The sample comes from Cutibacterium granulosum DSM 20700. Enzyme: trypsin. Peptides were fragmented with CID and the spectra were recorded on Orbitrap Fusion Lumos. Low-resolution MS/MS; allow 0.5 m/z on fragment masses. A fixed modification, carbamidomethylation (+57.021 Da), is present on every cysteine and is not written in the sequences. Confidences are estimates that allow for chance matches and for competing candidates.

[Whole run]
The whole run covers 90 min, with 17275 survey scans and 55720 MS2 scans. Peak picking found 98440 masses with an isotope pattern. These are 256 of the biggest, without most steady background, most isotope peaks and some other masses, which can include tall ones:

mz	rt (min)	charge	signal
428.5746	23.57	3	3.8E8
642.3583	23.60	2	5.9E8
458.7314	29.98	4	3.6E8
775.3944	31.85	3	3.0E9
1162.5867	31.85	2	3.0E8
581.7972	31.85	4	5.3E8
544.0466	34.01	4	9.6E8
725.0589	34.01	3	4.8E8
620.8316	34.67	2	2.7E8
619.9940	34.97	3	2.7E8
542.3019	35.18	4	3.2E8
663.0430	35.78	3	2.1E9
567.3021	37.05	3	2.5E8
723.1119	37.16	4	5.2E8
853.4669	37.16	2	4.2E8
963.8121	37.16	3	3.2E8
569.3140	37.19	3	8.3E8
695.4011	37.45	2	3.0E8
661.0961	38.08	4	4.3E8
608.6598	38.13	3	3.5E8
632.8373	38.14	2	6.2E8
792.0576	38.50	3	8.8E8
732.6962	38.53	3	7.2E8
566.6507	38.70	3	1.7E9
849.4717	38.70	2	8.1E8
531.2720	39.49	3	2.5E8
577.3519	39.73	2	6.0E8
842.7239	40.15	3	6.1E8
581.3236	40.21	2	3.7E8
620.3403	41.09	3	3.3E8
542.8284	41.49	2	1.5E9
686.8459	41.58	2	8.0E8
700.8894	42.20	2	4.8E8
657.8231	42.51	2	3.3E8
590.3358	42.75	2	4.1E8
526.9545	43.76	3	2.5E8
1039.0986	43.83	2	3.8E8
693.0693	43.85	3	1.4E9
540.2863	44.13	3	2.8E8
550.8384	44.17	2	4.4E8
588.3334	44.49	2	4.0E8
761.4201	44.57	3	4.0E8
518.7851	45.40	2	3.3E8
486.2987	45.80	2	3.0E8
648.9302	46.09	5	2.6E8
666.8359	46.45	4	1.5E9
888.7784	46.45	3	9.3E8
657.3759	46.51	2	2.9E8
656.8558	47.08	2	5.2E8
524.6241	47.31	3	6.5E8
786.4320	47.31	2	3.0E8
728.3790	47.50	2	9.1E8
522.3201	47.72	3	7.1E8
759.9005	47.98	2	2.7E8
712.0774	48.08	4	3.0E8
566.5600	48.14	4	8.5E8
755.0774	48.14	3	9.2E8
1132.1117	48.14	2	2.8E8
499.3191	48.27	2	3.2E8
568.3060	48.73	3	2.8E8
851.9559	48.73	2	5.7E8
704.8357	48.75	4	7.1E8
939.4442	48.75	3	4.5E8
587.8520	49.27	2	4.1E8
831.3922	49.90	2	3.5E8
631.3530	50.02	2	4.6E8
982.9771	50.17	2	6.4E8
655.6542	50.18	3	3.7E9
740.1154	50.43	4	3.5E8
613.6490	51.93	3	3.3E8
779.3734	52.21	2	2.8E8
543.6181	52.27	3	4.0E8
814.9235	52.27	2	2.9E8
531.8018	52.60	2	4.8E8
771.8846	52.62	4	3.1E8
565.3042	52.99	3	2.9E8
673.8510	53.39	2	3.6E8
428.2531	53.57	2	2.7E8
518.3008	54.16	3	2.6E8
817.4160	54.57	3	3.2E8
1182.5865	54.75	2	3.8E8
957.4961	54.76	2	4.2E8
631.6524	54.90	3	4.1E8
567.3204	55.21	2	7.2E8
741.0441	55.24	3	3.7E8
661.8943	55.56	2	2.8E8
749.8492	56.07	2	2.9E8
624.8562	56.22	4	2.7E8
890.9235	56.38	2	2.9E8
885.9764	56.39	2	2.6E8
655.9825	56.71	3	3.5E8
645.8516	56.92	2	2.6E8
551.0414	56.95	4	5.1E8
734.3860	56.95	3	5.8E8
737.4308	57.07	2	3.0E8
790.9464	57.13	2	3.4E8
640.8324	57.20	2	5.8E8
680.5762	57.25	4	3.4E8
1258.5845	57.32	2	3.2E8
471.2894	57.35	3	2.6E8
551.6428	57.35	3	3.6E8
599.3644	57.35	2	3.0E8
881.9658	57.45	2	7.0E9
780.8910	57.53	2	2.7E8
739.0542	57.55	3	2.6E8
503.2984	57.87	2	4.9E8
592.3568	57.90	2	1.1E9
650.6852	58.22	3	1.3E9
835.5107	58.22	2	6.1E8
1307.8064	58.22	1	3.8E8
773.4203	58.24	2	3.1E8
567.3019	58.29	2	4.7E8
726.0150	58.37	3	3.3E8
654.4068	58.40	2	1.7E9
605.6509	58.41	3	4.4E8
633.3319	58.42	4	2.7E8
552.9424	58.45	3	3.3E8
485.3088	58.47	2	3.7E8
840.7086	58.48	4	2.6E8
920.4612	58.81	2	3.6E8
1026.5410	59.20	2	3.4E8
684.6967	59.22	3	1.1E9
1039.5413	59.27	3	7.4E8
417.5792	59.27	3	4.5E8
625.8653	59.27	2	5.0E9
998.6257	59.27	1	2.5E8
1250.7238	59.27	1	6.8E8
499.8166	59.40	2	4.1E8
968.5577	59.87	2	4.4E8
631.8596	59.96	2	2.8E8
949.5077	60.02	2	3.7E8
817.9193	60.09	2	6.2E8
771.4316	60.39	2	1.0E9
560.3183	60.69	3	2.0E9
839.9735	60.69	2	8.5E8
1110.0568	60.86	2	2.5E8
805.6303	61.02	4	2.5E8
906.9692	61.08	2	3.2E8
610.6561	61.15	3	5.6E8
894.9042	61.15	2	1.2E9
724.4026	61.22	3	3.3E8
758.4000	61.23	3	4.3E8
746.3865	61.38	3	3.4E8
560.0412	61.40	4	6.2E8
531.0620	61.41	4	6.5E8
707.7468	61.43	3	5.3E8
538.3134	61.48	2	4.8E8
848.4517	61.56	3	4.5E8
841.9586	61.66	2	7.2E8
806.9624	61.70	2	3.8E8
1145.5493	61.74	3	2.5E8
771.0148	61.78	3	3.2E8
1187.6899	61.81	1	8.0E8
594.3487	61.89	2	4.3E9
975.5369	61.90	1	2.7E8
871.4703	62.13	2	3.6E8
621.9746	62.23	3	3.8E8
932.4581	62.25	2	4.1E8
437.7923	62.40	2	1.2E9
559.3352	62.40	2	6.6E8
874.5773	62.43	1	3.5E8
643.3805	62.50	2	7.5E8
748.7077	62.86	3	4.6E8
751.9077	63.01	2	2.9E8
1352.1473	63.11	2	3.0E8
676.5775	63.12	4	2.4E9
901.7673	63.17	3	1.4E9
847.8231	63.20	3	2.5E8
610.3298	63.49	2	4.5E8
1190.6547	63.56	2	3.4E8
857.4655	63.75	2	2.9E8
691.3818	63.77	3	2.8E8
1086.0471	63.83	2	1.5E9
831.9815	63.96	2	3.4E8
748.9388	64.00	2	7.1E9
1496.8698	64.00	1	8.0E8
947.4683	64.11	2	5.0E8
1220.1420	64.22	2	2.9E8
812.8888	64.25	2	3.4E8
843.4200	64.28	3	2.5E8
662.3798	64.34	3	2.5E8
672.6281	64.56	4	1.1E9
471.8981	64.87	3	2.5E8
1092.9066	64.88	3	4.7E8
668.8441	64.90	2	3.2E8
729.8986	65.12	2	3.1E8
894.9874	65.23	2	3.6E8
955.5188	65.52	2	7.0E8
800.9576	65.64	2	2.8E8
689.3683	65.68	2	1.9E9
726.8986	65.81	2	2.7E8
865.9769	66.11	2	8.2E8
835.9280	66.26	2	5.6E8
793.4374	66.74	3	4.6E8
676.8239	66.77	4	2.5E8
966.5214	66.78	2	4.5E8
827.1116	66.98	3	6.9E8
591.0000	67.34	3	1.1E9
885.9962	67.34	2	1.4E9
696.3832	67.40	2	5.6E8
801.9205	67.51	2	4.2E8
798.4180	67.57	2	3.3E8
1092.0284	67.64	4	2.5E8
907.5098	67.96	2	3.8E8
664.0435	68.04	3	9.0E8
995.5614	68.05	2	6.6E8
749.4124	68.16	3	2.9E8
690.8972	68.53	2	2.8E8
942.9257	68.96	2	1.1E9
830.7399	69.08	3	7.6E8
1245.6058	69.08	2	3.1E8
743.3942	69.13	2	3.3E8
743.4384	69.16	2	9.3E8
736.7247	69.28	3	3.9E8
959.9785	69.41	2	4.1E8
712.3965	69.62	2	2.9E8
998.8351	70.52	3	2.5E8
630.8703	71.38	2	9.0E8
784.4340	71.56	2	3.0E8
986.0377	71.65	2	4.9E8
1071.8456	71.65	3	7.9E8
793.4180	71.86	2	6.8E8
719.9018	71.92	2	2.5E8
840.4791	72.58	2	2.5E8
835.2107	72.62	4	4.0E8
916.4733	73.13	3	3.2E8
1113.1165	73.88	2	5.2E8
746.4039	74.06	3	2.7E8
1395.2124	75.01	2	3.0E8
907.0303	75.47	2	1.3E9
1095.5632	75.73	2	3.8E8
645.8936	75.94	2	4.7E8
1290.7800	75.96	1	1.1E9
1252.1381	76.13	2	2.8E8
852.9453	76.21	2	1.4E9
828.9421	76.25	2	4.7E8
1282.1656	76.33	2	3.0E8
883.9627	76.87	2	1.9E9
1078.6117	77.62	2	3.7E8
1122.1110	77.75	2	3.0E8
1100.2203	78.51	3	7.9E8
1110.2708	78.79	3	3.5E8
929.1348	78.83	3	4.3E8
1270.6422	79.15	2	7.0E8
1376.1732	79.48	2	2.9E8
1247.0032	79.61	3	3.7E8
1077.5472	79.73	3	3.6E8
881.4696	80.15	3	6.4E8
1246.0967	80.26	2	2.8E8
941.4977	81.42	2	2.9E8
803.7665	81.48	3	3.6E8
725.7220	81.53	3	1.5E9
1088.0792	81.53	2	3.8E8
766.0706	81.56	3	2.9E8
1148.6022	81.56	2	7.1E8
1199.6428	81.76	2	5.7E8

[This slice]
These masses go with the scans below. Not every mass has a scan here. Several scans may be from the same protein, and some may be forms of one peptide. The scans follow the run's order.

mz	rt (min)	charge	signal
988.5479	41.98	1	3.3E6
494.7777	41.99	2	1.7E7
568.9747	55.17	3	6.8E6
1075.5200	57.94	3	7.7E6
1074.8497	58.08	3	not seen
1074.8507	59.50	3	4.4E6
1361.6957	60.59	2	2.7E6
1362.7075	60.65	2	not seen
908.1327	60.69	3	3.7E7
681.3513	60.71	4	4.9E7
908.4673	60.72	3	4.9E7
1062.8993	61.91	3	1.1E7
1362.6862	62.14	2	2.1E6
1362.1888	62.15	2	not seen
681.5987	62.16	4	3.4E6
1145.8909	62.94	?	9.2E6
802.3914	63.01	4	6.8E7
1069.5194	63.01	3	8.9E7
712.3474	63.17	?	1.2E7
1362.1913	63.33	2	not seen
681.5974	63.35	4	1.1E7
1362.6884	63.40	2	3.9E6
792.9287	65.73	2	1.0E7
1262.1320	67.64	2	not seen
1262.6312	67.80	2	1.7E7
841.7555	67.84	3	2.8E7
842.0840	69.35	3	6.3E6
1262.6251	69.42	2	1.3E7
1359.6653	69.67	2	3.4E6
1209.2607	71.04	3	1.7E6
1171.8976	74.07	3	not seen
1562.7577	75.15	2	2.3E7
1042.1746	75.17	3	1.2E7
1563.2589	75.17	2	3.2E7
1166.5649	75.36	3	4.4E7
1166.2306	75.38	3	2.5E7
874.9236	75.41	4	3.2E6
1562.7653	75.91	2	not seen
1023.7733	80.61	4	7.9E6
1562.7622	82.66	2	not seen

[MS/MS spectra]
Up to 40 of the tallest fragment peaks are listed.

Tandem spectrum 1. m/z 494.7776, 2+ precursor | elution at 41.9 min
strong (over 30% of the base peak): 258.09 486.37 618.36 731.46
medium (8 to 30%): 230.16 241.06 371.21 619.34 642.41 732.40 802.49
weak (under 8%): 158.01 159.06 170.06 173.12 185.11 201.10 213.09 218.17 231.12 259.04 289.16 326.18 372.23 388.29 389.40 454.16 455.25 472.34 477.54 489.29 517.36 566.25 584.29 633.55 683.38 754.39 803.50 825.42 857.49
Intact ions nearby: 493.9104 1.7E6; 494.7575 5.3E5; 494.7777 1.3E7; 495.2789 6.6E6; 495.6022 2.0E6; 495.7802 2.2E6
Potential peptides: {"WALTEVAAK": "99%"}
Protein: 3-oxoacyl-[acyl-carrier-protein] synthase 3 (H641_00814, U1FFC8)
Interpreted peaks: 201.10 y2-NH3; 218.17 y2; 230.16 a2; 241.06 b2-NH3; 258.09 b2; 289.16 y3; 371.21 b3; 372.23 b3 iso1; 388.29 y4; 389.40 y4 iso1; 472.34 b4; 517.36 y5; 618.36 y6; 619.34 y6 iso1; 731.46 y7; 732.40 y7 iso1; 802.49 y8; 803.50 y8 iso1

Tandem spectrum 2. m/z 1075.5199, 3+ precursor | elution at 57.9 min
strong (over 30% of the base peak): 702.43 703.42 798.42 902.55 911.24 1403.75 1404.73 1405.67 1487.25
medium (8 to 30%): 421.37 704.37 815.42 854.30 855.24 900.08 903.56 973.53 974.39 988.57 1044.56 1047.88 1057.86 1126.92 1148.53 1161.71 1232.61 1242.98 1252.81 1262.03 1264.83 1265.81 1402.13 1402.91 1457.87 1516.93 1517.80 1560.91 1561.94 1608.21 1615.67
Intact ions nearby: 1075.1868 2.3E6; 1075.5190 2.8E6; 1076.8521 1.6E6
Potential peptides: {"HLGLPDSVTVCHDIAGM(ox)GN(deam)TSAASIPIAMDR isolated at M+1": "80%", "HLGLPDSVTVCHDIAGM(ox)GNTSAASIPIAMDR isolated at M+2": "10%"}
Deamidation and a 13C precursor both add about 1 Da.
Protein: 3-oxoacyl-[acyl-carrier-protein] synthase 3 (H641_00814, U1FFC8)
Interpreted peaks (best match): 421.37 b4; 702.43 y6; 703.42 y6 iso1; 798.42 y7-NH3; 815.42 y7; 902.55 y8; 903.56 y8 iso1; 973.53 y9; 974.39 y9 iso1; 1044.56 y10; 1161.71 b23(2+); 1232.61 y12; 1252.81 y24(2+) or b25-H2O(2+); 1262.03 b25(2+); 1402.13 y27(2+) or b28(2+); 1404.73 y14; 1405.67 y14 iso1; 1487.25 y29(2+); 1615.67 b15

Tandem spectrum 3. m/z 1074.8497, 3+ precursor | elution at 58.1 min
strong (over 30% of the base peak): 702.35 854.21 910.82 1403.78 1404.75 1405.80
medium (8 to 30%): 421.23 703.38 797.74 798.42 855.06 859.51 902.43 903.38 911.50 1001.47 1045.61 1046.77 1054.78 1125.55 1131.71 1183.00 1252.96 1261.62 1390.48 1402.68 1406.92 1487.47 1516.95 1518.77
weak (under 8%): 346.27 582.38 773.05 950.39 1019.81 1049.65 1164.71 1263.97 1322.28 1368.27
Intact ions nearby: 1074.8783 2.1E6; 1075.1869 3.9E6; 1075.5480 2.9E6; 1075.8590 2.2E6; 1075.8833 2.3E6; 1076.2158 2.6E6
Potential peptides: {"HLGLPDSVTVCHDIAGM(ox)GNTSAASIPIAMDR": "90%"}
Protein: 3-oxoacyl-[acyl-carrier-protein] synthase 3 (H641_00814, U1FFC8)
Interpreted peaks: 421.23 y3 or b4; 702.35 y6; 703.38 y6 iso1; 773.05 b14(2+); 798.42 y7-NH3; 910.82 b17(2+); 911.50 b27(3+); 1001.47 b10-H2O; 1019.81 b10; 1125.55 b22(2+); 1131.71 y11; 1403.78 y14

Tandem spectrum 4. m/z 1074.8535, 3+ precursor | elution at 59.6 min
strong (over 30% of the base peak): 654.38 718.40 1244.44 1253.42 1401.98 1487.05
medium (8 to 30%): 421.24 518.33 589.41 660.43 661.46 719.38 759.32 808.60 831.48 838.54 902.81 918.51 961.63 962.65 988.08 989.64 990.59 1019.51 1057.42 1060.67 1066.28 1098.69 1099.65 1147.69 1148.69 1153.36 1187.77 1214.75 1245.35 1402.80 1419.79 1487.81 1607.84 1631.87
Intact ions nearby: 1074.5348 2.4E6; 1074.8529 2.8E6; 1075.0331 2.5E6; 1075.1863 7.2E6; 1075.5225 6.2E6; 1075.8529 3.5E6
Potential peptides: {"HLGLPDSVTVCHDIAGMGNTSAASIPIAM(ox)DR": "90%"}
Protein: 3-oxoacyl-[acyl-carrier-protein] synthase 3 (H641_00814, U1FFC8)
Interpreted peaks: 421.24 b4; 518.33 b5; 718.40 y6; 719.38 y6 iso1; 808.60 b15(2+); 831.48 y7; 902.81 b17(2+) or y26(3+); 918.51 y8; 988.08 b19(2+); 989.64 y9; 990.59 y9 iso1; 1019.51 b10; 1060.67 y10; 1147.69 y11; 1148.69 y11 iso1; 1153.36 b23(2+); 1187.77 b24-H2O(2+); 1244.44 b25-H2O(2+); 1253.42 b25(2+); 1401.98 y27(2+); 1419.79 y14; 1487.05 y29(2+); 1607.84 y16

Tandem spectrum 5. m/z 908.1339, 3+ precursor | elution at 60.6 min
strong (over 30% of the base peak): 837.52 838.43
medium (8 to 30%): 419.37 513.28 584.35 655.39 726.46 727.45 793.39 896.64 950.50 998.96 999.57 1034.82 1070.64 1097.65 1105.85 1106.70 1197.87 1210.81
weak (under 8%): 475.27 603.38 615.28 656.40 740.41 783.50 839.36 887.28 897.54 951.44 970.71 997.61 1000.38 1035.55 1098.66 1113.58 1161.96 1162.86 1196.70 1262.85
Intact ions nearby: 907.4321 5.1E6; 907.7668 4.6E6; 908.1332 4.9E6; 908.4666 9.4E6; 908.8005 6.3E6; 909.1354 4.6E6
Potential peptides: {"AKEAIAAAGITADDLDVFIPHQANDR": "99%"}
Protein: 3-oxoacyl-[acyl-carrier-protein] synthase 3 (H641_00814, U1FFC8)
Interpreted peaks: 419.37 y7(2+); 475.27 y4; 513.28 b5; 584.35 b6; 603.38 y5; 655.39 b7; 726.46 b8; 727.45 b8 iso1; 740.41 y6; 783.50 b9; 837.52 y7; 838.43 y7 iso1; 887.28 b18(2+); 896.64 b10; 897.54 b10 iso1; 950.50 y8; 951.44 y8 iso1; 970.71 y17(2+); 997.61 b11; 998.96 y18(2+); 1034.82 y19(2+); 1097.65 y9; 1098.66 y9 iso1; 1105.85 y21(2+); 1196.70 y10; 1197.87 y23(2+)

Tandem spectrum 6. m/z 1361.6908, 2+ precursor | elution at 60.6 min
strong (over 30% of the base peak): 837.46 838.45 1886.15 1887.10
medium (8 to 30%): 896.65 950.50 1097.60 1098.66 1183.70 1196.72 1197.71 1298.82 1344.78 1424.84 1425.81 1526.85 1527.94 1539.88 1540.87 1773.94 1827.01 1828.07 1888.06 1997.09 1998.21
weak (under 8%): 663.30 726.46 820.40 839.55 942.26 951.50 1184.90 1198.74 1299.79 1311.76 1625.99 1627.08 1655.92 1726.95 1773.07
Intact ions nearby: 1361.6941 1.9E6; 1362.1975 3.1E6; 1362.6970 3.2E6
The same neutral mass as scan 5, in a different charge state and at about the same time. The peaks in common include scan 5's b8, b10, y7, y8, y9 and y10.
Potential peptides: {"AKEAIAAAGITADDLDVFIPHQANDR": "90%"}
Protein: 3-oxoacyl-[acyl-carrier-protein] synthase 3 (H641_00814, U1FFC8)
Interpreted peaks: 726.46 b8; 820.40 y7-NH3; 837.46 y7; 838.45 y7 iso1; 896.65 b10; 950.50 y8; 951.50 y8 iso1; 1097.60 y9; 1098.66 y9 iso1; 1183.70 b13; 1184.90 b13 iso1; 1196.72 y10; 1197.71 y10 iso1; 1298.82 b14; 1299.79 b14 iso1; 1311.76 y11; 1424.84 y12; 1526.85 b16; 1527.94 b16 iso1; 1539.88 y13; 1540.87 y13 iso1; 1625.99 b17; 1627.08 b17 iso1; 1773.07 b18; 1827.01 y16; 1828.07 y16 iso1; 1886.15 b19; 1887.10 b19 iso1; 1997.09 y18; 1998.21 y18 iso1

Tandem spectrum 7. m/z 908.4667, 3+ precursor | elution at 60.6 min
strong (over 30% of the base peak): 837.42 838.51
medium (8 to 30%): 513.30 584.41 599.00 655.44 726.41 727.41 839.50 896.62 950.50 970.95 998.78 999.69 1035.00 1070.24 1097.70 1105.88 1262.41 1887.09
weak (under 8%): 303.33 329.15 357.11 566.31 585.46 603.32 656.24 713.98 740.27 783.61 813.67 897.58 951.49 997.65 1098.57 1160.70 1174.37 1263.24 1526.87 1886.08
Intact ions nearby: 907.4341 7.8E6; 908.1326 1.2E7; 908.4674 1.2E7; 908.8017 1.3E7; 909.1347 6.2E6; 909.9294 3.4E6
Potential peptides: {"AKEAIAAAGITADDLDVFIPHQANDR isolated at M+1": "99%"}
Protein: 3-oxoacyl-[acyl-carrier-protein] synthase 3 (H641_00814, U1FFC8)
Interpreted peaks: 329.15 b3; 513.30 b5; 566.31 b6-H2O; 584.41 b6; 585.46 b6 iso1; 599.00 y10(2+); 603.32 y5; 655.44 b7; 656.24 b7 iso1; 713.98 y20(3+); 726.41 b8; 727.41 b8 iso1; 740.27 y6; 783.61 b9; 813.67 b17(2+); 837.42 y7; 838.51 y7 iso1; 896.62 b10; 897.58 b10 iso1; 950.50 y8; 951.49 y8 iso1; 970.95 y17(2+); 997.65 b11; 998.78 y18(2+); 1035.00 y19(2+); 1070.24 y20(2+); 1097.70 y9; 1098.57 y9 iso1; 1105.88 y21(2+); 1262.41 y24(2+); 1526.87 b16; 1886.08 b19

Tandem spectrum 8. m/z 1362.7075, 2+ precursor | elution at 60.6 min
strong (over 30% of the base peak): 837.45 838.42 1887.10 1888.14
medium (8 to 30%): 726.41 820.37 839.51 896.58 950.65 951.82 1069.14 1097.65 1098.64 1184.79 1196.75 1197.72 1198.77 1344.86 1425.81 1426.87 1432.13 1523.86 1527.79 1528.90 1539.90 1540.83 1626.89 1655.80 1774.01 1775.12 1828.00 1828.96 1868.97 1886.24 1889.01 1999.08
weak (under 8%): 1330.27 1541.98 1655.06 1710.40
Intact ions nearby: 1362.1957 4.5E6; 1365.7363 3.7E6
Potential peptides: {"AKEAIAAAGITADDLDVFIPHQAN(deam)DR isolated at M+1": "50%", "AKEAIAAAGITADDLDVFIPHQANDR isolated at M+2": "25%", "AKEAIAAAGITADDLDVFIPHQ(deam)ANDR isolated at M+1": "15%"}
Deamidation and a 13C precursor both add about 1 Da.
Protein: 3-oxoacyl-[acyl-carrier-protein] synthase 3 (H641_00814, U1FFC8)
Interpreted peaks (best match): 726.41 b8; 820.37 y7-H2O; 896.58 b10; 1098.64 y9; 1197.72 y10; 1198.77 y10 iso1; 1425.81 y12; 1426.87 y12 iso1; 1523.86 y13-NH3; 1540.83 y13; 1541.98 y13 iso1; 1655.80 y14; 1828.00 y16; 1828.96 y16 iso1; 1868.97 b19-NH3; 1886.24 b19

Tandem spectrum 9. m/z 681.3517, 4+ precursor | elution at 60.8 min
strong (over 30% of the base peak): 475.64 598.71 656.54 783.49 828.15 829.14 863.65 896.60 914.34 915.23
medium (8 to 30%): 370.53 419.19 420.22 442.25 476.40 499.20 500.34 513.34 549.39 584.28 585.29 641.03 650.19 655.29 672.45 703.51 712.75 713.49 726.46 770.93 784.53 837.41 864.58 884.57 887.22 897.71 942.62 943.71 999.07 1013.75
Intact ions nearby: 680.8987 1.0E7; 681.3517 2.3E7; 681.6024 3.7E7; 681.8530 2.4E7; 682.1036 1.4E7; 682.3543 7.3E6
The same neutral mass as scan 5, at another charge and at about the same time. Recurring here: scan 5's b5, b7, b8, b9, b10, b18(2+), y7 and y18(2+).
Potential peptides: {"AKEAIAAAGITADDLDVFIPHQANDR": "99%"}
Protein: 3-oxoacyl-[acyl-carrier-protein] synthase 3 (H641_00814, U1FFC8)
Interpreted peaks: 513.34 b5; 549.39 y9(2+); 641.03 b14-H2O(2+); 650.19 b14(2+); 655.29 b7; 656.54 y11(2+); 726.46 b8; 783.49 b9; 784.53 b9 iso1; 828.15 y14(2+); 837.41 y7; 863.65 y15(2+); 887.22 b18(2+); 896.60 b10; 897.71 b10 iso1; 914.34 y16(2+); 943.71 b19(2+); 999.07 y18(2+)

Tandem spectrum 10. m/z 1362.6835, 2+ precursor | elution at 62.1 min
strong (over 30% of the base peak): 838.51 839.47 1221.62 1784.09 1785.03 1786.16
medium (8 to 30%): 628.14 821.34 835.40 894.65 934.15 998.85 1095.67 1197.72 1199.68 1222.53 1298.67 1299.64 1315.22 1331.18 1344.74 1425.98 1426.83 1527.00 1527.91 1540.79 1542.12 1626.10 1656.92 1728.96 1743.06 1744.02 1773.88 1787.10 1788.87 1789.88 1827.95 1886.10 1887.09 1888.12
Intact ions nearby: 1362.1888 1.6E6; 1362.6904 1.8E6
Potential peptides: {"AKEAIAAAGITADDLDVFIPHQAN(deam)DR isolated at M+1": "30%", "AKEAIAAAGITADDLDVFIPHQ(deam)ANDR isolated at M+1": "10%"}
Protein: 3-oxoacyl-[acyl-carrier-protein] synthase 3 (H641_00814, U1FFC8), if the peptide is right
Interpreted peaks (best match): 838.51 y7; 839.47 y7 iso1; 1197.72 y10; 1298.67 b14; 1299.64 b14 iso1; 1425.98 y12; 1426.83 y12 iso1; 1527.00 b16; 1540.79 y13; 1827.95 y16; 1886.10 b19; 1887.09 b19 iso1

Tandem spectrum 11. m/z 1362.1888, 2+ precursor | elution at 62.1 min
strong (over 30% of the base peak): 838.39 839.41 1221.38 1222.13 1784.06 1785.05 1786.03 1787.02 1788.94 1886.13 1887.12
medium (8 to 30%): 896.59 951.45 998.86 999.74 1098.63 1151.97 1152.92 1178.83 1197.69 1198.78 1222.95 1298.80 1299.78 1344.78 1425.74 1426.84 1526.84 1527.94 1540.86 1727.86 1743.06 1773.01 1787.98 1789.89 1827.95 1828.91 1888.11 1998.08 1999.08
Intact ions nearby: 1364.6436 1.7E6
Relative to scan 6, this peptide measures about 1.00 Da heavier. Recurring here: scan 6's b10, b14, b16, b18 and b19.
Potential peptides: {"AKEAIAAAGITADDLDVFIPHQAN(deam)DR": "50%", "AKEAIAAAGITADDLDVFIPHQ(deam)ANDR": "35%"}
The doubt is over which residue is modified.
Protein: 3-oxoacyl-[acyl-carrier-protein] synthase 3 (H641_00814, U1FFC8)
Interpreted peaks (best match): 838.39 y7; 839.41 y7 iso1; 896.59 b10; 951.45 y8; 1098.63 y9; 1197.69 y10; 1198.78 y10 iso1; 1298.80 b14; 1299.78 b14 iso1; 1425.74 y12; 1426.84 y12 iso1; 1526.84 b16; 1540.86 y13; 1773.01 b18; 1827.95 y16; 1828.91 y16 iso1; 1886.13 b19; 1887.12 b19 iso1; 1998.08 y18; 1999.08 y18 iso1

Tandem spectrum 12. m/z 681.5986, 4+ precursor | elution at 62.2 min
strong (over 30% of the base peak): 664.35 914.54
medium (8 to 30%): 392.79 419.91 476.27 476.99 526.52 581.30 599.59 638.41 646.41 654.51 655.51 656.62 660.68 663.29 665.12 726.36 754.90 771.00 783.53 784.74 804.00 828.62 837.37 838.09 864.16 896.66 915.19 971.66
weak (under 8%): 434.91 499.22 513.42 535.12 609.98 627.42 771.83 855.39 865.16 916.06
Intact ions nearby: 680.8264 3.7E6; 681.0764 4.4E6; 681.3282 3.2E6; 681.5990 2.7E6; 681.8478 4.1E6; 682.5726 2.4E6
Potential peptides: {"AKEAIAAAGITADDLDVFIPHQ(deam)ANDR": "45%", "AKEAIAAAGITADDLDVFIPHQAN(deam)DR": "40%"}
The doubt is over which residue is modified.
Protein: 3-oxoacyl-[acyl-carrier-protein] synthase 3 (H641_00814, U1FFC8), if the peptide is right
Interpreted peaks (best match): 419.91 y7(2+); 499.22 b11(2+); 513.42 b5; 535.12 b12(2+); 599.59 y10(2+); 627.42 a7; 638.41 b7-NH3; 726.36 b8; 771.00 y13(2+); 783.53 b9; 828.62 y14(2+); 864.16 y15(2+); 896.66 b10; 914.54 y16(2+)

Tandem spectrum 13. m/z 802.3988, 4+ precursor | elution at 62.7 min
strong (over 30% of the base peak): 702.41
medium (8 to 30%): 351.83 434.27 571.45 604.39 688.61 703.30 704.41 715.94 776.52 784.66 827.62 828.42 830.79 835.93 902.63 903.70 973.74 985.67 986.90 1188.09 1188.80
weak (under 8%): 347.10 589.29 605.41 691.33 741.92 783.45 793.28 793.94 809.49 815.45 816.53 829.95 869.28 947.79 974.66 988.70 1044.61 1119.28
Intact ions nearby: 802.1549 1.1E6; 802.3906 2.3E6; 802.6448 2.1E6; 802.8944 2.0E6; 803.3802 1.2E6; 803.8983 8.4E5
Compared with scan 4, the neutral mass is about 15.97 Da lighter. Shifted by that mass: scan 4's y6 to 702.41, y7 to 815.45, y9 to 973.74, y10 to 1044.61.
Potential peptides: {"HLGLPDSVTVCHDIAGMGNTSAASIPIAMDR": "90%"}
Protein: 3-oxoacyl-[acyl-carrier-protein] synthase 3 (H641_00814, U1FFC8)
Interpreted peaks: 351.83 y6(2+) or b7-H2O(2+); 702.41 y6; 703.30 y6 iso1; 815.45 y7; 835.93 b25(3+); 902.63 y8 or b17(2+); 973.74 y9; 974.66 y9 iso1; 1044.61 y10

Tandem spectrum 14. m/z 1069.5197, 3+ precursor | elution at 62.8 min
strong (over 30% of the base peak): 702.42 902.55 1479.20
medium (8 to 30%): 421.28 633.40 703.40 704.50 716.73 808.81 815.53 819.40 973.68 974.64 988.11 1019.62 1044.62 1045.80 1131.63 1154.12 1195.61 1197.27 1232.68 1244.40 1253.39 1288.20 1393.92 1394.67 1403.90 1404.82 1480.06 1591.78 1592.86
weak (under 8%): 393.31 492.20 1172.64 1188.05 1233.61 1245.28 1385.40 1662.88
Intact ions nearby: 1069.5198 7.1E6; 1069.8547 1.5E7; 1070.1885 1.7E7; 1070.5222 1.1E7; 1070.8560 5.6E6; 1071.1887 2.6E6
Same neutral mass as scan 13, at another charge and at about the same time. Recurring here: that scan's y6, y7, y9 and y10.
Potential peptides: {"HLGLPDSVTVCHDIAGMGNTSAASIPIAMDR": "99%"}
Protein: 3-oxoacyl-[acyl-carrier-protein] synthase 3 (H641_00814, U1FFC8)
Interpreted peaks: 393.31 a4; 421.28 y3 or b4; 492.20 y4; 633.40 b6; 702.42 y6; 703.40 y6 iso1; 716.73 b13(2+); 808.81 b15(2+); 815.53 y7; 819.40 b8; 902.55 y8; 973.68 y9; 974.64 y9 iso1; 988.11 b19(2+); 1019.62 b10; 1044.62 y10; 1045.80 y10 iso1; 1131.63 y11; 1232.68 y12; 1233.61 y12 iso1; 1244.40 y24(2+) or b25-H2O(2+); 1253.39 b25(2+); 1393.92 b28(2+) or y27(2+); 1403.90 y14; 1404.82 y14 iso1; 1591.78 y16; 1592.86 y16 iso1; 1662.88 y17

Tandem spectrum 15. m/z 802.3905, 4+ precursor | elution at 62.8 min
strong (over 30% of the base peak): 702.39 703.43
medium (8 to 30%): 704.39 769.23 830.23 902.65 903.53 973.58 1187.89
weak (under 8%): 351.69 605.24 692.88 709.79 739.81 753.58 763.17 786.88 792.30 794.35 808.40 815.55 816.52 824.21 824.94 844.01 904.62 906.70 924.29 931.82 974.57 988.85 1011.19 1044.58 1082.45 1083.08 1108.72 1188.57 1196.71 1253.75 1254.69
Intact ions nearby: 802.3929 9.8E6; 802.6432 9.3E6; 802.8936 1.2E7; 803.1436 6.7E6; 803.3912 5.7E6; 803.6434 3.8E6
Same neutral mass as scan 14, at another charge and at about the same time. Shared peaks include scan 14's b15(2+), y6, y7, y9 and y10.
Potential peptides: {"HLGLPDSVTVCHDIAGMGNTSAASIPIAMDR": "90%"}
Protein: 3-oxoacyl-[acyl-carrier-protein] synthase 3 (H641_00814, U1FFC8)
Interpreted peaks: 702.39 y6; 703.43 y6 iso1; 769.23 b23(3+); 808.40 b15(2+); 815.55 y7; 816.52 y7 iso1; 902.65 b17(2+) or y8; 973.58 y9; 974.57 y9 iso1; 1044.58 y10; 1187.89 b24-H2O(2+) or b24-NH3(2+); 1196.71 b24(2+)

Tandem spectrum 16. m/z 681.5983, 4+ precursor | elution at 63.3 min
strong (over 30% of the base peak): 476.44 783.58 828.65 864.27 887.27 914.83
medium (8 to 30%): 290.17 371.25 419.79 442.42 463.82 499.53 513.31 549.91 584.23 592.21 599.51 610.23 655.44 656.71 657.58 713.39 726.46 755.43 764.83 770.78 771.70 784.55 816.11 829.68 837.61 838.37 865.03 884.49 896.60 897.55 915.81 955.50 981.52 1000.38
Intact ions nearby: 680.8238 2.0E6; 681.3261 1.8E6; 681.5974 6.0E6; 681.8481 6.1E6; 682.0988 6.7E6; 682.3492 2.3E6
Compared with scan 5, the neutral mass is about 0.98 Da heavier. Recurring here: that scan's b5, b7, b8, b9, b10, b18(2+) and y7(2+).
Potential peptides: {"AKEAIAAAGITADDLDVFIPHQAN(deam)DR": "70%", "AKEAIAAAGITADDLDVFIPHQ(deam)ANDR": "25%"}
The doubt is over which residue is modified.
Protein: 3-oxoacyl-[acyl-carrier-protein] synthase 3 (H641_00814, U1FFC8)
Interpreted peaks (best match): 290.17 y2; 371.25 y6(2+); 419.79 y7(2+); 476.44 y8(2+) or y4; 499.53 b11(2+); 513.31 b5; 549.91 y9(2+); 599.51 y10(2+); 610.23 y16(3+); 655.44 b7; 726.46 b8; 770.78 y13(2+); 783.58 b9; 784.55 b9 iso1; 828.65 y14(2+); 864.27 y15(2+); 887.27 b18(2+); 896.60 b10; 897.55 b10 iso1; 914.83 y16(2+)

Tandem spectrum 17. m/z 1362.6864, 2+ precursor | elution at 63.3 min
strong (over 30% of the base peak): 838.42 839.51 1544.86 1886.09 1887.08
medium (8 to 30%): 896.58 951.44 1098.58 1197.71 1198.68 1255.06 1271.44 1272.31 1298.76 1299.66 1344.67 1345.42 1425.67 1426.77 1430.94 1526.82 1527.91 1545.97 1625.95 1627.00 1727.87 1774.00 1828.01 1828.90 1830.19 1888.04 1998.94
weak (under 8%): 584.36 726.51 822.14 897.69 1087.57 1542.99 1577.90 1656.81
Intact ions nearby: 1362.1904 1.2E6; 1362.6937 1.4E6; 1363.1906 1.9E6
Potential peptides: no confident match

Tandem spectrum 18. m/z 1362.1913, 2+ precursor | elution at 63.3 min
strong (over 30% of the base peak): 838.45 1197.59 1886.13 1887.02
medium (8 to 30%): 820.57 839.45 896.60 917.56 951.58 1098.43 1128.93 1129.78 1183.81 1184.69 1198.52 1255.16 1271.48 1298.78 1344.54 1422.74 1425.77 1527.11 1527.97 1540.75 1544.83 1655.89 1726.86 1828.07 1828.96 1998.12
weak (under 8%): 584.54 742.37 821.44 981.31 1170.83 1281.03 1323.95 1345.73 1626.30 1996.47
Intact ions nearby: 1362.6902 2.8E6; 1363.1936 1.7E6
Against scan 6, this peptide measures about 1.00 Da heavier. The peaks in common include scan 6's b10, b13, b14, b16 and b19.
Potential peptides: {"AKEAIAAAGITADDLDVFIPHQAN(deam)DR": "50%", "AKEAIAAAGITADDLDVFIPHQ(deam)ANDR": "35%"}
The doubt is over which residue is modified.
Protein: 3-oxoacyl-[acyl-carrier-protein] synthase 3 (H641_00814, U1FFC8)
Interpreted peaks (best match): 584.54 b6; 820.57 y7-H2O; 838.45 y7; 839.45 y7 iso1; 896.60 b10; 951.58 y8; 1098.43 y9; 1183.81 b13; 1184.69 b13 iso1; 1197.59 y10; 1198.52 y10 iso1; 1298.78 b14; 1425.77 y12; 1527.11 b16; 1527.97 b16 iso1; 1540.75 y13; 1655.89 y14; 1726.86 y15; 1828.07 y16; 1828.96 y16 iso1; 1886.13 b19; 1887.02 b19 iso1; 1998.12 y18

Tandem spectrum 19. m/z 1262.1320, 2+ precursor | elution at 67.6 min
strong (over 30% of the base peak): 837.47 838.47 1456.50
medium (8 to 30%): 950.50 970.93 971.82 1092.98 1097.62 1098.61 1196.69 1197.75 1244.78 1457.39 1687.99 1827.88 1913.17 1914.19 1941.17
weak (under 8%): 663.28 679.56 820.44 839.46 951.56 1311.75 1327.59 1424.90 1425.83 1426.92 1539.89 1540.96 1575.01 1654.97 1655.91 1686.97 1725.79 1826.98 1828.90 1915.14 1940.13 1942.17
Against scan 6, this peptide measures about 199.12 Da lighter. The peaks in common include that scan's y7, y8, y9, y10, y11, y12, y13 and y16. Shifted by that mass: scan 6's b16 to 1327.59 (b14 here), b19 to 1686.97 (b17 here).
Potential peptides: {"EAIAAAGITADDLDVFIPHQANDR": "99%"}
Protein: 3-oxoacyl-[acyl-carrier-protein] synthase 3 (H641_00814, U1FFC8)
Interpreted peaks: 679.56 b8-H2O; 820.44 y7-NH3; 837.47 y7; 838.47 y7 iso1; 950.50 y8; 951.56 y8 iso1; 970.93 y17(2+); 1097.62 y9; 1098.61 y9 iso1; 1196.69 y10; 1197.75 y10 iso1; 1311.75 y11; 1327.59 b14; 1424.90 y12; 1425.83 y12 iso1; 1539.89 y13; 1540.96 y13 iso1; 1654.97 y14; 1655.91 y14 iso1; 1686.97 b17; 1725.79 y15; 1826.98 y16; 1827.88 y16 iso1; 1940.13 y17; 1941.17 y17 iso1

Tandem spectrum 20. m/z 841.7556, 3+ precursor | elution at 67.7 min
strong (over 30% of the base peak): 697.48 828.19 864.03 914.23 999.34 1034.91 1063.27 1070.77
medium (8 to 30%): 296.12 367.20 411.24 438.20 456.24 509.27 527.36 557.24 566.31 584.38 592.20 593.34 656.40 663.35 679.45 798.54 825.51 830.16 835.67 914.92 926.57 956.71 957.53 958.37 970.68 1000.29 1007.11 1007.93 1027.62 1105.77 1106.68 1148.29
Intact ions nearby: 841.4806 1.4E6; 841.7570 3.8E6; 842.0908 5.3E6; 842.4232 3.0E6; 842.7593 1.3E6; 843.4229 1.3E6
Against scan 9, the neutral mass is about 199.13 Da lighter. Shared peaks include that scan's y11(2+), y14(2+), y16(2+) and y18(2+). Shifted by that mass: that scan's b7 to 456.24 (b5 here), b8 to 527.36 (b6 here), b9 to 584.38 (b7 here), b10 to 697.48 (b8 here).
Potential peptides: {"EAIAAAGITADDLDVFIPHQANDR": "90%"}
Protein: 3-oxoacyl-[acyl-carrier-protein] synthase 3 (H641_00814, U1FFC8)
Interpreted peaks: 367.20 b4-H2O; 456.24 b5; 509.27 b6-H2O; 527.36 b6; 566.31 b7-H2O; 584.38 b7; 656.40 y11(2+); 679.45 b8-H2O; 697.48 b8; 798.54 b9; 828.19 y14(2+); 914.23 y16(2+); 970.68 y17(2+); 999.34 y18(2+); 1034.91 y19(2+); 1105.77 y21(2+)

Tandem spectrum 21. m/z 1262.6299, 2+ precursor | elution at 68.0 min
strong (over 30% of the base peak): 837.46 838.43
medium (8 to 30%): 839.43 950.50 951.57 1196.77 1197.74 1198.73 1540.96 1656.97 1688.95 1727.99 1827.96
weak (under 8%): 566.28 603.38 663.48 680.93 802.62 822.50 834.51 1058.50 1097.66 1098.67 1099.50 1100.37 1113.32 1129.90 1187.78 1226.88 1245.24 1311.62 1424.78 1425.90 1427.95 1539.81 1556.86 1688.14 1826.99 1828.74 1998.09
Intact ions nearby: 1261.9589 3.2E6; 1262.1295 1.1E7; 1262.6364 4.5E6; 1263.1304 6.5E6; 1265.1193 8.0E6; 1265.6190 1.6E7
Potential peptides: {"EAIAAAGITADDLDVFIPHQANDR isolated at M+1": "90%"}
Protein: 3-oxoacyl-[acyl-carrier-protein] synthase 3 (H641_00814, U1FFC8)
Interpreted peaks: 566.28 b7-H2O; 603.38 y5; 837.46 y7; 838.43 y7 iso1; 950.50 y8; 1097.66 y9; 1099.50 b12; 1100.37 b12 iso1; 1196.77 y10; 1197.74 y23(2+); 1311.62 y11; 1424.78 y12; 1539.81 y13; 1556.86 b16-NH3; 1826.99 y16

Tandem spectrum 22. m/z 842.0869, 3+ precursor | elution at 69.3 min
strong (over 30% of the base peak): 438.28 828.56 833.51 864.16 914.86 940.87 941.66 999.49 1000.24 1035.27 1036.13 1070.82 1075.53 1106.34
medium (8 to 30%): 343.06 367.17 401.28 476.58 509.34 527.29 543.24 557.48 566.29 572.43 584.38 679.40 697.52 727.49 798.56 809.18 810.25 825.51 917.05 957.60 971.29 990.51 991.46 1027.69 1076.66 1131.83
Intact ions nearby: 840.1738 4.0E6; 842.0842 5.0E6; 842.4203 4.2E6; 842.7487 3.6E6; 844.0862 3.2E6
Potential peptides: {"EAIAAAGITADDLDVFIPHQAN(deam)DR": "45%", "EAIAAAGITADDLDVFIPHQ(deam)ANDR": "35%"}
The doubt is over which residue is modified.
Protein: 3-oxoacyl-[acyl-carrier-protein] synthase 3 (H641_00814, U1FFC8), if the peptide is right
Interpreted peaks (best match): 438.28 b5-H2O; 509.34 b6-H2O; 527.29 b6; 566.29 b7-H2O; 584.38 b7; 679.40 b8-H2O; 697.52 b8; 798.56 b9; 828.56 y14(2+); 864.16 y15(2+); 914.86 y16(2+); 971.29 y17(2+); 990.51 y18-H2O(2+); 999.49 y18(2+); 1035.27 y19(2+); 1070.82 y20(2+); 1106.34 y21(2+)

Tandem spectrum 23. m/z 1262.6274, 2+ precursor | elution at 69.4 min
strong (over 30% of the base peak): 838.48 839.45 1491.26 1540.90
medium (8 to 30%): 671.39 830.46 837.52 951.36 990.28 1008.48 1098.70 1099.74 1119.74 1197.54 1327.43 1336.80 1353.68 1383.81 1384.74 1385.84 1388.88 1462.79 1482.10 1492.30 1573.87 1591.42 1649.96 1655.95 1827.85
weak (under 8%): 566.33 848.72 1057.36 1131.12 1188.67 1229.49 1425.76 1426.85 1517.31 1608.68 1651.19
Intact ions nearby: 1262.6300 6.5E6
Potential peptides: {"EAIAAAGITADDLDVFIPHQAN(deam)DR": "50%", "EAIAAAGITADDLDVFIPHQ(deam)ANDR": "35%"}
The doubt is over which residue is modified.
Protein: 3-oxoacyl-[acyl-carrier-protein] synthase 3 (H641_00814, U1FFC8)
Interpreted peaks (best match): 566.33 b7-H2O; 838.48 y7; 839.45 y7 iso1; 951.36 y8; 1098.70 y9; 1197.54 y10; 1425.76 y12; 1540.90 y13; 1573.87 b16; 1655.95 y14; 1827.85 y16

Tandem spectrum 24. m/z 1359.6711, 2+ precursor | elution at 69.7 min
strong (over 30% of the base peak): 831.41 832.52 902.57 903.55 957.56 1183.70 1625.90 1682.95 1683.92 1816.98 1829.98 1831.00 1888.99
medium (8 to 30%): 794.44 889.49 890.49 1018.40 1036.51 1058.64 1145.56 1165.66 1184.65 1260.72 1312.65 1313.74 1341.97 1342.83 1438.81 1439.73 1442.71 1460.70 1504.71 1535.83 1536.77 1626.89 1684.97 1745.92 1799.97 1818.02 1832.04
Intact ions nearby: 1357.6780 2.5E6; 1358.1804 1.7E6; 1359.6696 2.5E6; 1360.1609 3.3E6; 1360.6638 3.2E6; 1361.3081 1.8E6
Potential peptides: {"LFSDGAGAAVFGPSEEPAIAPTQWGSR": "90%"}
Protein: 3-oxoacyl-[acyl-carrier-protein] synthase 3 (H641_00814, U1FFC8)
Interpreted peaks: 831.41 y7; 832.52 y7 iso1; 889.49 b10; 890.49 b10 iso1; 902.57 y8; 903.55 y8 iso1; 1036.51 b11; 1165.66 y11-H2O; 1183.70 y11; 1184.65 y11 iso1; 1312.65 y12; 1313.74 y12 iso1; 1535.83 b16; 1536.77 b16 iso1; 1625.90 y15; 1626.89 y15 iso1; 1682.95 y16; 1683.92 y16 iso1; 1816.98 b19; 1818.02 b19 iso1; 1829.98 y17

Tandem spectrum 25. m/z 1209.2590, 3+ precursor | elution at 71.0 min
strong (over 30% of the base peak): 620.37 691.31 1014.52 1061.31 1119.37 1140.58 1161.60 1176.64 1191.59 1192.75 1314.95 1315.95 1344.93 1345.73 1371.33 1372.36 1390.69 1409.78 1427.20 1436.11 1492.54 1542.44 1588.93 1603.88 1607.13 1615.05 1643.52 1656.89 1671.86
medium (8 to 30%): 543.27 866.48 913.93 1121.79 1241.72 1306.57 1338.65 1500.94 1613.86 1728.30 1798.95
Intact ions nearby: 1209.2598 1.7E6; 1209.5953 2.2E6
Potential peptides: {"ADQVEVIEIEDWTQ(deam)AASHPDVNYPLIAMEGRK": "50%", "ADQVEVIEIEDWTQAASHPDVN(deam)YPLIAMEGRK": "35%"}
Protein: 3-oxoacyl-[acyl-carrier-protein] synthase 3 (H641_00814, U1FFC8)
Interpreted peaks (best match): 543.27 b5; 620.37 y5; 691.31 y6; 866.48 b8-H2O; 913.93 y16(2+); 1014.52 y9; 1061.31 b19(2+); 1241.72 y22-H2O(2+) or b11; 1314.95 y23(2+); 1390.69 y12; 1436.11 y25(2+); 1492.54 y26(2+); 1542.44 y27(2+); 1607.13 y28(2+)

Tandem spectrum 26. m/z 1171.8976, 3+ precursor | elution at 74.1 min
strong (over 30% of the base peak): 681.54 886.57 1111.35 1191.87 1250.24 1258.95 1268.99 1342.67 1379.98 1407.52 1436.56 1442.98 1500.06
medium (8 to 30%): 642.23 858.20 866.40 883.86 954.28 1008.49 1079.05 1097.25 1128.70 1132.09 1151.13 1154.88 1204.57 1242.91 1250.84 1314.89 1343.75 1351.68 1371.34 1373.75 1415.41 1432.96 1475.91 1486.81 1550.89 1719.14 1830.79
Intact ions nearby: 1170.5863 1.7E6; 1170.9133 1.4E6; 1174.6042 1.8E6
Potential peptides: {"ADQVEVIEIEDWTQAASHPDVNYPLIAM(ox)EGR isolated at M+1": "20%", "ADQVEVIEIEDWTQAASHPDVN(deam)YPLIAM(ox)EGR": "15%", "M(ox)HAVPESHTVSNPTRSDGPHLDHREAPRPNR": "5%"}
Protein: 3-oxoacyl-[acyl-carrier-protein] synthase 3 (H641_00814, U1FFC8), if the peptide is right
Interpreted peaks (best match): 642.23 b6; 858.20 y15(2+); 866.40 b8-H2O; 1258.95 y22(2+); 1314.89 y23(2+); 1379.98 y24(2+); 1436.56 y25(2+)

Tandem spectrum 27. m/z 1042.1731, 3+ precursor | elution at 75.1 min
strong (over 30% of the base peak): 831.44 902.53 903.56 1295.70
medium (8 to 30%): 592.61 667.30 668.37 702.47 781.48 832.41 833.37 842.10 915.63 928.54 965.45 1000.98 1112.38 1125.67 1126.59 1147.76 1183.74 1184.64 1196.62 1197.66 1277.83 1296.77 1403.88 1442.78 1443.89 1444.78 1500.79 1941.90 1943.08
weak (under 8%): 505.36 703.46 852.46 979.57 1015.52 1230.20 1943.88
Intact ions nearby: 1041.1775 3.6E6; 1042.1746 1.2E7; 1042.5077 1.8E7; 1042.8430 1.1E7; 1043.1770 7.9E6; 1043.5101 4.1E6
Relative to scan 24, this peptide measures about 406.17 Da heavier. Recurring here: scan 24's y7, y8 and y11. Moved by the same mass: that scan's b10 to 1295.70 (b14 here), b11 to 1442.78 (b15 here), b16 to 1941.90 (b20 here).
Potential peptides: {"STAFLFSDGAGAAVFGPSEEPAIAPTQWGSR": "90%"}
Protein: 3-oxoacyl-[acyl-carrier-protein] synthase 3 (H641_00814, U1FFC8)
Interpreted peaks: 505.36 y4; 592.61 y11(2+); 667.30 b6; 831.44 y7; 832.41 y7 iso1; 842.10 y16(2+); 852.46 b8-NH3; 902.53 y8; 903.56 y8 iso1; 915.63 y17(2+); 965.45 y18(2+); 979.57 b10-H2O; 1000.98 y19(2+); 1015.52 y9; 1112.38 b23(2+); 1125.67 b12; 1126.59 b12 iso1; 1147.76 b24(2+); 1183.74 y11; 1184.64 y11 iso1; 1196.62 b13; 1197.66 b13 iso1; 1295.70 b14; 1296.77 b14 iso1; 1403.88 b28(2+); 1442.78 b15; 1443.89 b15 iso1; 1941.90 b20; 1943.08 b20 iso1

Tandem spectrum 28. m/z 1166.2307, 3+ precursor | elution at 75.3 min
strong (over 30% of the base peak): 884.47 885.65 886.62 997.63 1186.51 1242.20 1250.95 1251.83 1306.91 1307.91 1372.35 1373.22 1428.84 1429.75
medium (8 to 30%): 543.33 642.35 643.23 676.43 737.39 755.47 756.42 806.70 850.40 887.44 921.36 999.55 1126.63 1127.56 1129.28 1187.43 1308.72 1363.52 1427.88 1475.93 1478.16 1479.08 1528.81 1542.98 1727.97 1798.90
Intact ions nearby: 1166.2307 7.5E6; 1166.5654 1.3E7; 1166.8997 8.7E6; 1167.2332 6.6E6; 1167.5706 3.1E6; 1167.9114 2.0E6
Potential peptides: {"ADQVEVIEIEDWTQAASHPDVNYPLIAMEGR": "99%"}
Protein: 3-oxoacyl-[acyl-carrier-protein] synthase 3 (H641_00814, U1FFC8)
Interpreted peaks: 543.33 b5; 642.35 b6; 676.43 y6; 737.39 b7-H2O; 755.47 b7; 756.42 b7 iso1; 806.70 y14(2+); 850.40 y15(2+); 884.47 b8; 885.65 y16(2+); 886.62 y8; 887.44 y8 iso1; 921.36 y17(2+); 997.63 b9; 1126.63 b10; 1127.56 b10 iso1; 1186.51 y21(2+); 1250.95 y22(2+); 1478.16 y26(2+); 1528.81 b13; 1727.97 b15; 1798.90 b16

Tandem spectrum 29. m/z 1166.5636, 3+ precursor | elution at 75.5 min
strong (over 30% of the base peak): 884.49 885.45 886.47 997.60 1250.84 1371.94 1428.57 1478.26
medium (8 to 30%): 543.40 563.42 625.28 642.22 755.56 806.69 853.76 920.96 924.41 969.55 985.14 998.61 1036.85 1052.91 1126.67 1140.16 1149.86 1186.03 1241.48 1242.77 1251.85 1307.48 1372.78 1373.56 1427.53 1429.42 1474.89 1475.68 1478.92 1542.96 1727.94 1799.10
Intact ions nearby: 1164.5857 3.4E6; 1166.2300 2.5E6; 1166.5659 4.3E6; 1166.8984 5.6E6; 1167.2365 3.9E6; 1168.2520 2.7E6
Potential peptides: {"ADQVEVIEIEDWTQAASHPDVNYPLIAMEGR isolated at M+1": "80%", "ADQVEVIEIEDWTQAASHPDVN(deam)YPLIAMEGR": "10%", "ADQVEVIEIEDWTQ(deam)AASHPDVNYPLIAMEGR": "5%"}
Deamidation and a 13C precursor both add about 1 Da.
Protein: 3-oxoacyl-[acyl-carrier-protein] synthase 3 (H641_00814, U1FFC8)
Interpreted peaks (best match): 543.40 b5; 563.42 y5; 625.28 b6-NH3; 642.22 b6; 755.56 b7; 806.69 y14(2+); 884.49 b8; 886.47 y8; 920.96 y17(2+); 969.55 a9; 985.14 y18(2+); 997.60 b9; 998.61 b9 iso1; 1126.67 b10; 1186.03 y21(2+); 1250.84 y22(2+); 1307.48 y23(2+); 1371.94 y24(2+); 1428.57 y25(2+); 1474.89 y13; 1727.94 b15; 1799.10 b16

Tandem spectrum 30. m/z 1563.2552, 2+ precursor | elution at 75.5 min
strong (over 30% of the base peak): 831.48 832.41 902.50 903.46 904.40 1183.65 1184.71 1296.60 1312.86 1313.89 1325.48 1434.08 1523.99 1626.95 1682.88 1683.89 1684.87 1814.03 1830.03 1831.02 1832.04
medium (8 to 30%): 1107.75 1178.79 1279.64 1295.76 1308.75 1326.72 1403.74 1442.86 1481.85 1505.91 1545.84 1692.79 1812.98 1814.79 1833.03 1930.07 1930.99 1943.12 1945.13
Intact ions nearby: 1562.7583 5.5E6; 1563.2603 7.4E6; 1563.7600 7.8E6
Potential peptides: {"STAFLFSDGAGAAVFGPSEEPAIAPTQWGSR isolated at M+1": "25%", "STAFLFSDGAGAAVFGPSEEPAIAPTQ(deam)WGSR": "15%"}
Deamidation and a 13C precursor both add about 1 Da.
Protein: 3-oxoacyl-[acyl-carrier-protein] synthase 3 (H641_00814, U1FFC8), if the peptide is right
Interpreted peaks (best match): 831.48 y7; 902.50 y8; 1183.65 y11; 1184.71 y11 iso1; 1295.76 b14; 1312.86 y12; 1442.86 b15; 1481.85 b16-H2O; 1682.88 y16; 1683.89 b18; 1684.87 b18 iso1; 1812.98 b19; 1830.03 y17; 1831.02 y17 iso1

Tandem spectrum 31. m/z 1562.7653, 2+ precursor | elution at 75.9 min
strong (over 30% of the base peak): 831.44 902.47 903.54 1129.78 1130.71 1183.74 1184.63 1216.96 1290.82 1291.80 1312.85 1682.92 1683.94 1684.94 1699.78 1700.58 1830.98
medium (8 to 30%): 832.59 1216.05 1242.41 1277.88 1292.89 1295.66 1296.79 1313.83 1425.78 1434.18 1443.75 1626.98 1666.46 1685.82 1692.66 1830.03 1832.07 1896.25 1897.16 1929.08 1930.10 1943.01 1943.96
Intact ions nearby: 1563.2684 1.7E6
The same neutral mass as scan 27, at another charge. Recurring here: scan 27's b14, y7, y8 and y11.
Potential peptides: {"STAFLFSDGAGAAVFGPSEEPAIAPTQWGSR": "90%"}
Protein: 3-oxoacyl-[acyl-carrier-protein] synthase 3 (H641_00814, U1FFC8)
Interpreted peaks: 831.44 y7; 832.59 y7 iso1; 902.47 y8; 903.54 y8 iso1; 1183.74 y11; 1295.66 b14; 1312.85 y12; 1313.83 y12 iso1; 1425.78 b15-NH3; 1682.92 y16; 1683.94 b18; 1684.94 b18 iso1; 1830.03 y17; 1929.08 y18

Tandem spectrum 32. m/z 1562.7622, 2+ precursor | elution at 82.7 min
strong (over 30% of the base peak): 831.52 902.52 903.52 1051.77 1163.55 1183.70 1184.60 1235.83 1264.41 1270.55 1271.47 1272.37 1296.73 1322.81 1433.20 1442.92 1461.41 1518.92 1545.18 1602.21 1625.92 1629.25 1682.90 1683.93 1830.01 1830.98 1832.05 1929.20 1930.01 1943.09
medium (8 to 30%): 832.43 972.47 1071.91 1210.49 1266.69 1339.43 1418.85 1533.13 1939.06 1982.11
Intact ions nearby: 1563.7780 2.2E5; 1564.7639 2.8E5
The same precursor as scan 31, but 7 min later. Recurring here: scan 31's y7, y8, y11, y16, y17 and y18.
Potential peptides: {"STAFLFSDGAGAAVFGPSEEPAIAPTQWGSR": "90%"}
Protein: 3-oxoacyl-[acyl-carrier-protein] synthase 3 (H641_00814, U1FFC8)
Interpreted peaks: 831.52 y7; 832.43 y7 iso1; 902.52 y8; 903.52 y8 iso1; 1183.70 y11; 1184.60 y11 iso1; 1442.92 b15; 1625.92 y15; 1682.90 y16; 1830.01 y17; 1830.98 y17 iso1; 1929.20 y18; 1930.01 y18 iso1; 1982.11 y19-H2O

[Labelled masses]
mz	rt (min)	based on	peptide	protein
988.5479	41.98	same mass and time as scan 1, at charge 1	WALTEVAAK	3-oxoacyl-[acyl-carrier-protein] synthase 3 (U1FFC8)
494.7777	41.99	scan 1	WALTEVAAK	3-oxoacyl-[acyl-carrier-protein] synthase 3 (U1FFC8)
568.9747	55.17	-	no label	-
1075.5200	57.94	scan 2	HLGLPDSVTVCHDIAGM(ox)GN(deam)TSAASIPIAMDR isolated at M+1 (uncertain)	3-oxoacyl-[acyl-carrier-protein] synthase 3 (U1FFC8)
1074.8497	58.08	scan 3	HLGLPDSVTVCHDIAGM(ox)GNTSAASIPIAMDR	3-oxoacyl-[acyl-carrier-protein] synthase 3 (U1FFC8)
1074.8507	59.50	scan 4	HLGLPDSVTVCHDIAGMGNTSAASIPIAM(ox)DR	3-oxoacyl-[acyl-carrier-protein] synthase 3 (U1FFC8)
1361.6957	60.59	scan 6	AKEAIAAAGITADDLDVFIPHQANDR	3-oxoacyl-[acyl-carrier-protein] synthase 3 (U1FFC8)
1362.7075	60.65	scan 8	AKEAIAAAGITADDLDVFIPHQAN(deam)DR isolated at M+1 (uncertain)	3-oxoacyl-[acyl-carrier-protein] synthase 3 (U1FFC8)
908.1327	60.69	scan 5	AKEAIAAAGITADDLDVFIPHQANDR	3-oxoacyl-[acyl-carrier-protein] synthase 3 (U1FFC8)
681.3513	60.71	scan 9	AKEAIAAAGITADDLDVFIPHQANDR	3-oxoacyl-[acyl-carrier-protein] synthase 3 (U1FFC8)
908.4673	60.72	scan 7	AKEAIAAAGITADDLDVFIPHQANDR isolated at M+1	3-oxoacyl-[acyl-carrier-protein] synthase 3 (U1FFC8)
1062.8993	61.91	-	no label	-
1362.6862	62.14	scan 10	AKEAIAAAGITADDLDVFIPHQAN(deam)DR isolated at M+1 (only a guess)	3-oxoacyl-[acyl-carrier-protein] synthase 3 (U1FFC8), if the peptide is right
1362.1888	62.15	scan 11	AKEAIAAAGITADDLDVFIPHQAN(deam)DR (site uncertain)	3-oxoacyl-[acyl-carrier-protein] synthase 3 (U1FFC8)
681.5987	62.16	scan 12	AKEAIAAAGITADDLDVFIPHQ(deam)ANDR (only a guess)	3-oxoacyl-[acyl-carrier-protein] synthase 3 (U1FFC8), if the peptide is right
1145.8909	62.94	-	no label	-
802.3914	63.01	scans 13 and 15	HLGLPDSVTVCHDIAGMGNTSAASIPIAMDR	3-oxoacyl-[acyl-carrier-protein] synthase 3 (U1FFC8)
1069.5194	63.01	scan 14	HLGLPDSVTVCHDIAGMGNTSAASIPIAMDR	3-oxoacyl-[acyl-carrier-protein] synthase 3 (U1FFC8)
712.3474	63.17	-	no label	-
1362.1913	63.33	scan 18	AKEAIAAAGITADDLDVFIPHQAN(deam)DR (site uncertain)	3-oxoacyl-[acyl-carrier-protein] synthase 3 (U1FFC8)
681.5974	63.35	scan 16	AKEAIAAAGITADDLDVFIPHQAN(deam)DR (site uncertain)	3-oxoacyl-[acyl-carrier-protein] synthase 3 (U1FFC8)
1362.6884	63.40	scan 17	no label	-
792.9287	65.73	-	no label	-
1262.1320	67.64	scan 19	EAIAAAGITADDLDVFIPHQANDR	3-oxoacyl-[acyl-carrier-protein] synthase 3 (U1FFC8)
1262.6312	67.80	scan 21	EAIAAAGITADDLDVFIPHQANDR isolated at M+1	3-oxoacyl-[acyl-carrier-protein] synthase 3 (U1FFC8)
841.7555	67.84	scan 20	EAIAAAGITADDLDVFIPHQANDR	3-oxoacyl-[acyl-carrier-protein] synthase 3 (U1FFC8)
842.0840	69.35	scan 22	EAIAAAGITADDLDVFIPHQAN(deam)DR (only a guess)	3-oxoacyl-[acyl-carrier-protein] synthase 3 (U1FFC8), if the peptide is right
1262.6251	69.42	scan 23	EAIAAAGITADDLDVFIPHQAN(deam)DR (site uncertain)	3-oxoacyl-[acyl-carrier-protein] synthase 3 (U1FFC8)
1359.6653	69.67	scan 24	LFSDGAGAAVFGPSEEPAIAPTQWGSR	3-oxoacyl-[acyl-carrier-protein] synthase 3 (U1FFC8)
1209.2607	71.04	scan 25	ADQVEVIEIEDWTQ(deam)AASHPDVNYPLIAMEGRK (uncertain)	3-oxoacyl-[acyl-carrier-protein] synthase 3 (U1FFC8)
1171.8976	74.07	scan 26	ADQVEVIEIEDWTQAASHPDVNYPLIAM(ox)EGR isolated at M+1 (only a guess)	3-oxoacyl-[acyl-carrier-protein] synthase 3 (U1FFC8), if the peptide is right
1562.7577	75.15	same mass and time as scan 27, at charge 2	STAFLFSDGAGAAVFGPSEEPAIAPTQWGSR	3-oxoacyl-[acyl-carrier-protein] synthase 3 (U1FFC8)
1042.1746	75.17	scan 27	STAFLFSDGAGAAVFGPSEEPAIAPTQWGSR	3-oxoacyl-[acyl-carrier-protein] synthase 3 (U1FFC8)
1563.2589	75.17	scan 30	STAFLFSDGAGAAVFGPSEEPAIAPTQWGSR isolated at M+1 (only a guess)	3-oxoacyl-[acyl-carrier-protein] synthase 3 (U1FFC8), if the peptide is right
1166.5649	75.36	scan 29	ADQVEVIEIEDWTQAASHPDVNYPLIAMEGR isolated at M+1 (uncertain)	3-oxoacyl-[acyl-carrier-protein] synthase 3 (U1FFC8)
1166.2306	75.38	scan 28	ADQVEVIEIEDWTQAASHPDVNYPLIAMEGR	3-oxoacyl-[acyl-carrier-protein] synthase 3 (U1FFC8)
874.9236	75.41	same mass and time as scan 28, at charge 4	ADQVEVIEIEDWTQAASHPDVNYPLIAMEGR	3-oxoacyl-[acyl-carrier-protein] synthase 3 (U1FFC8)
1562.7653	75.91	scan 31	STAFLFSDGAGAAVFGPSEEPAIAPTQWGSR	3-oxoacyl-[acyl-carrier-protein] synthase 3 (U1FFC8)
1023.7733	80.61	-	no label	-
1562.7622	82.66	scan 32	STAFLFSDGAGAAVFGPSEEPAIAPTQWGSR	3-oxoacyl-[acyl-carrier-protein] synthase 3 (U1FFC8)

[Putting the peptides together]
- Scans 1, 2, 3, 4, 5, 6, 7, 8, 9, 11, 13, 14, 15, 16, 18, 19, 20, 21, 23, 24, 25, 27, 28, 29, 31 and 32: 8 peptides of 3-oxoacyl-[acyl-carrier-protein] synthase 3 (H641_00814, U1FFC8). These scans cover residues 164-226, 230-264 and 272-302 of its 334 residues. Scans 10, 12, 22, 26 and 30 may belong here too.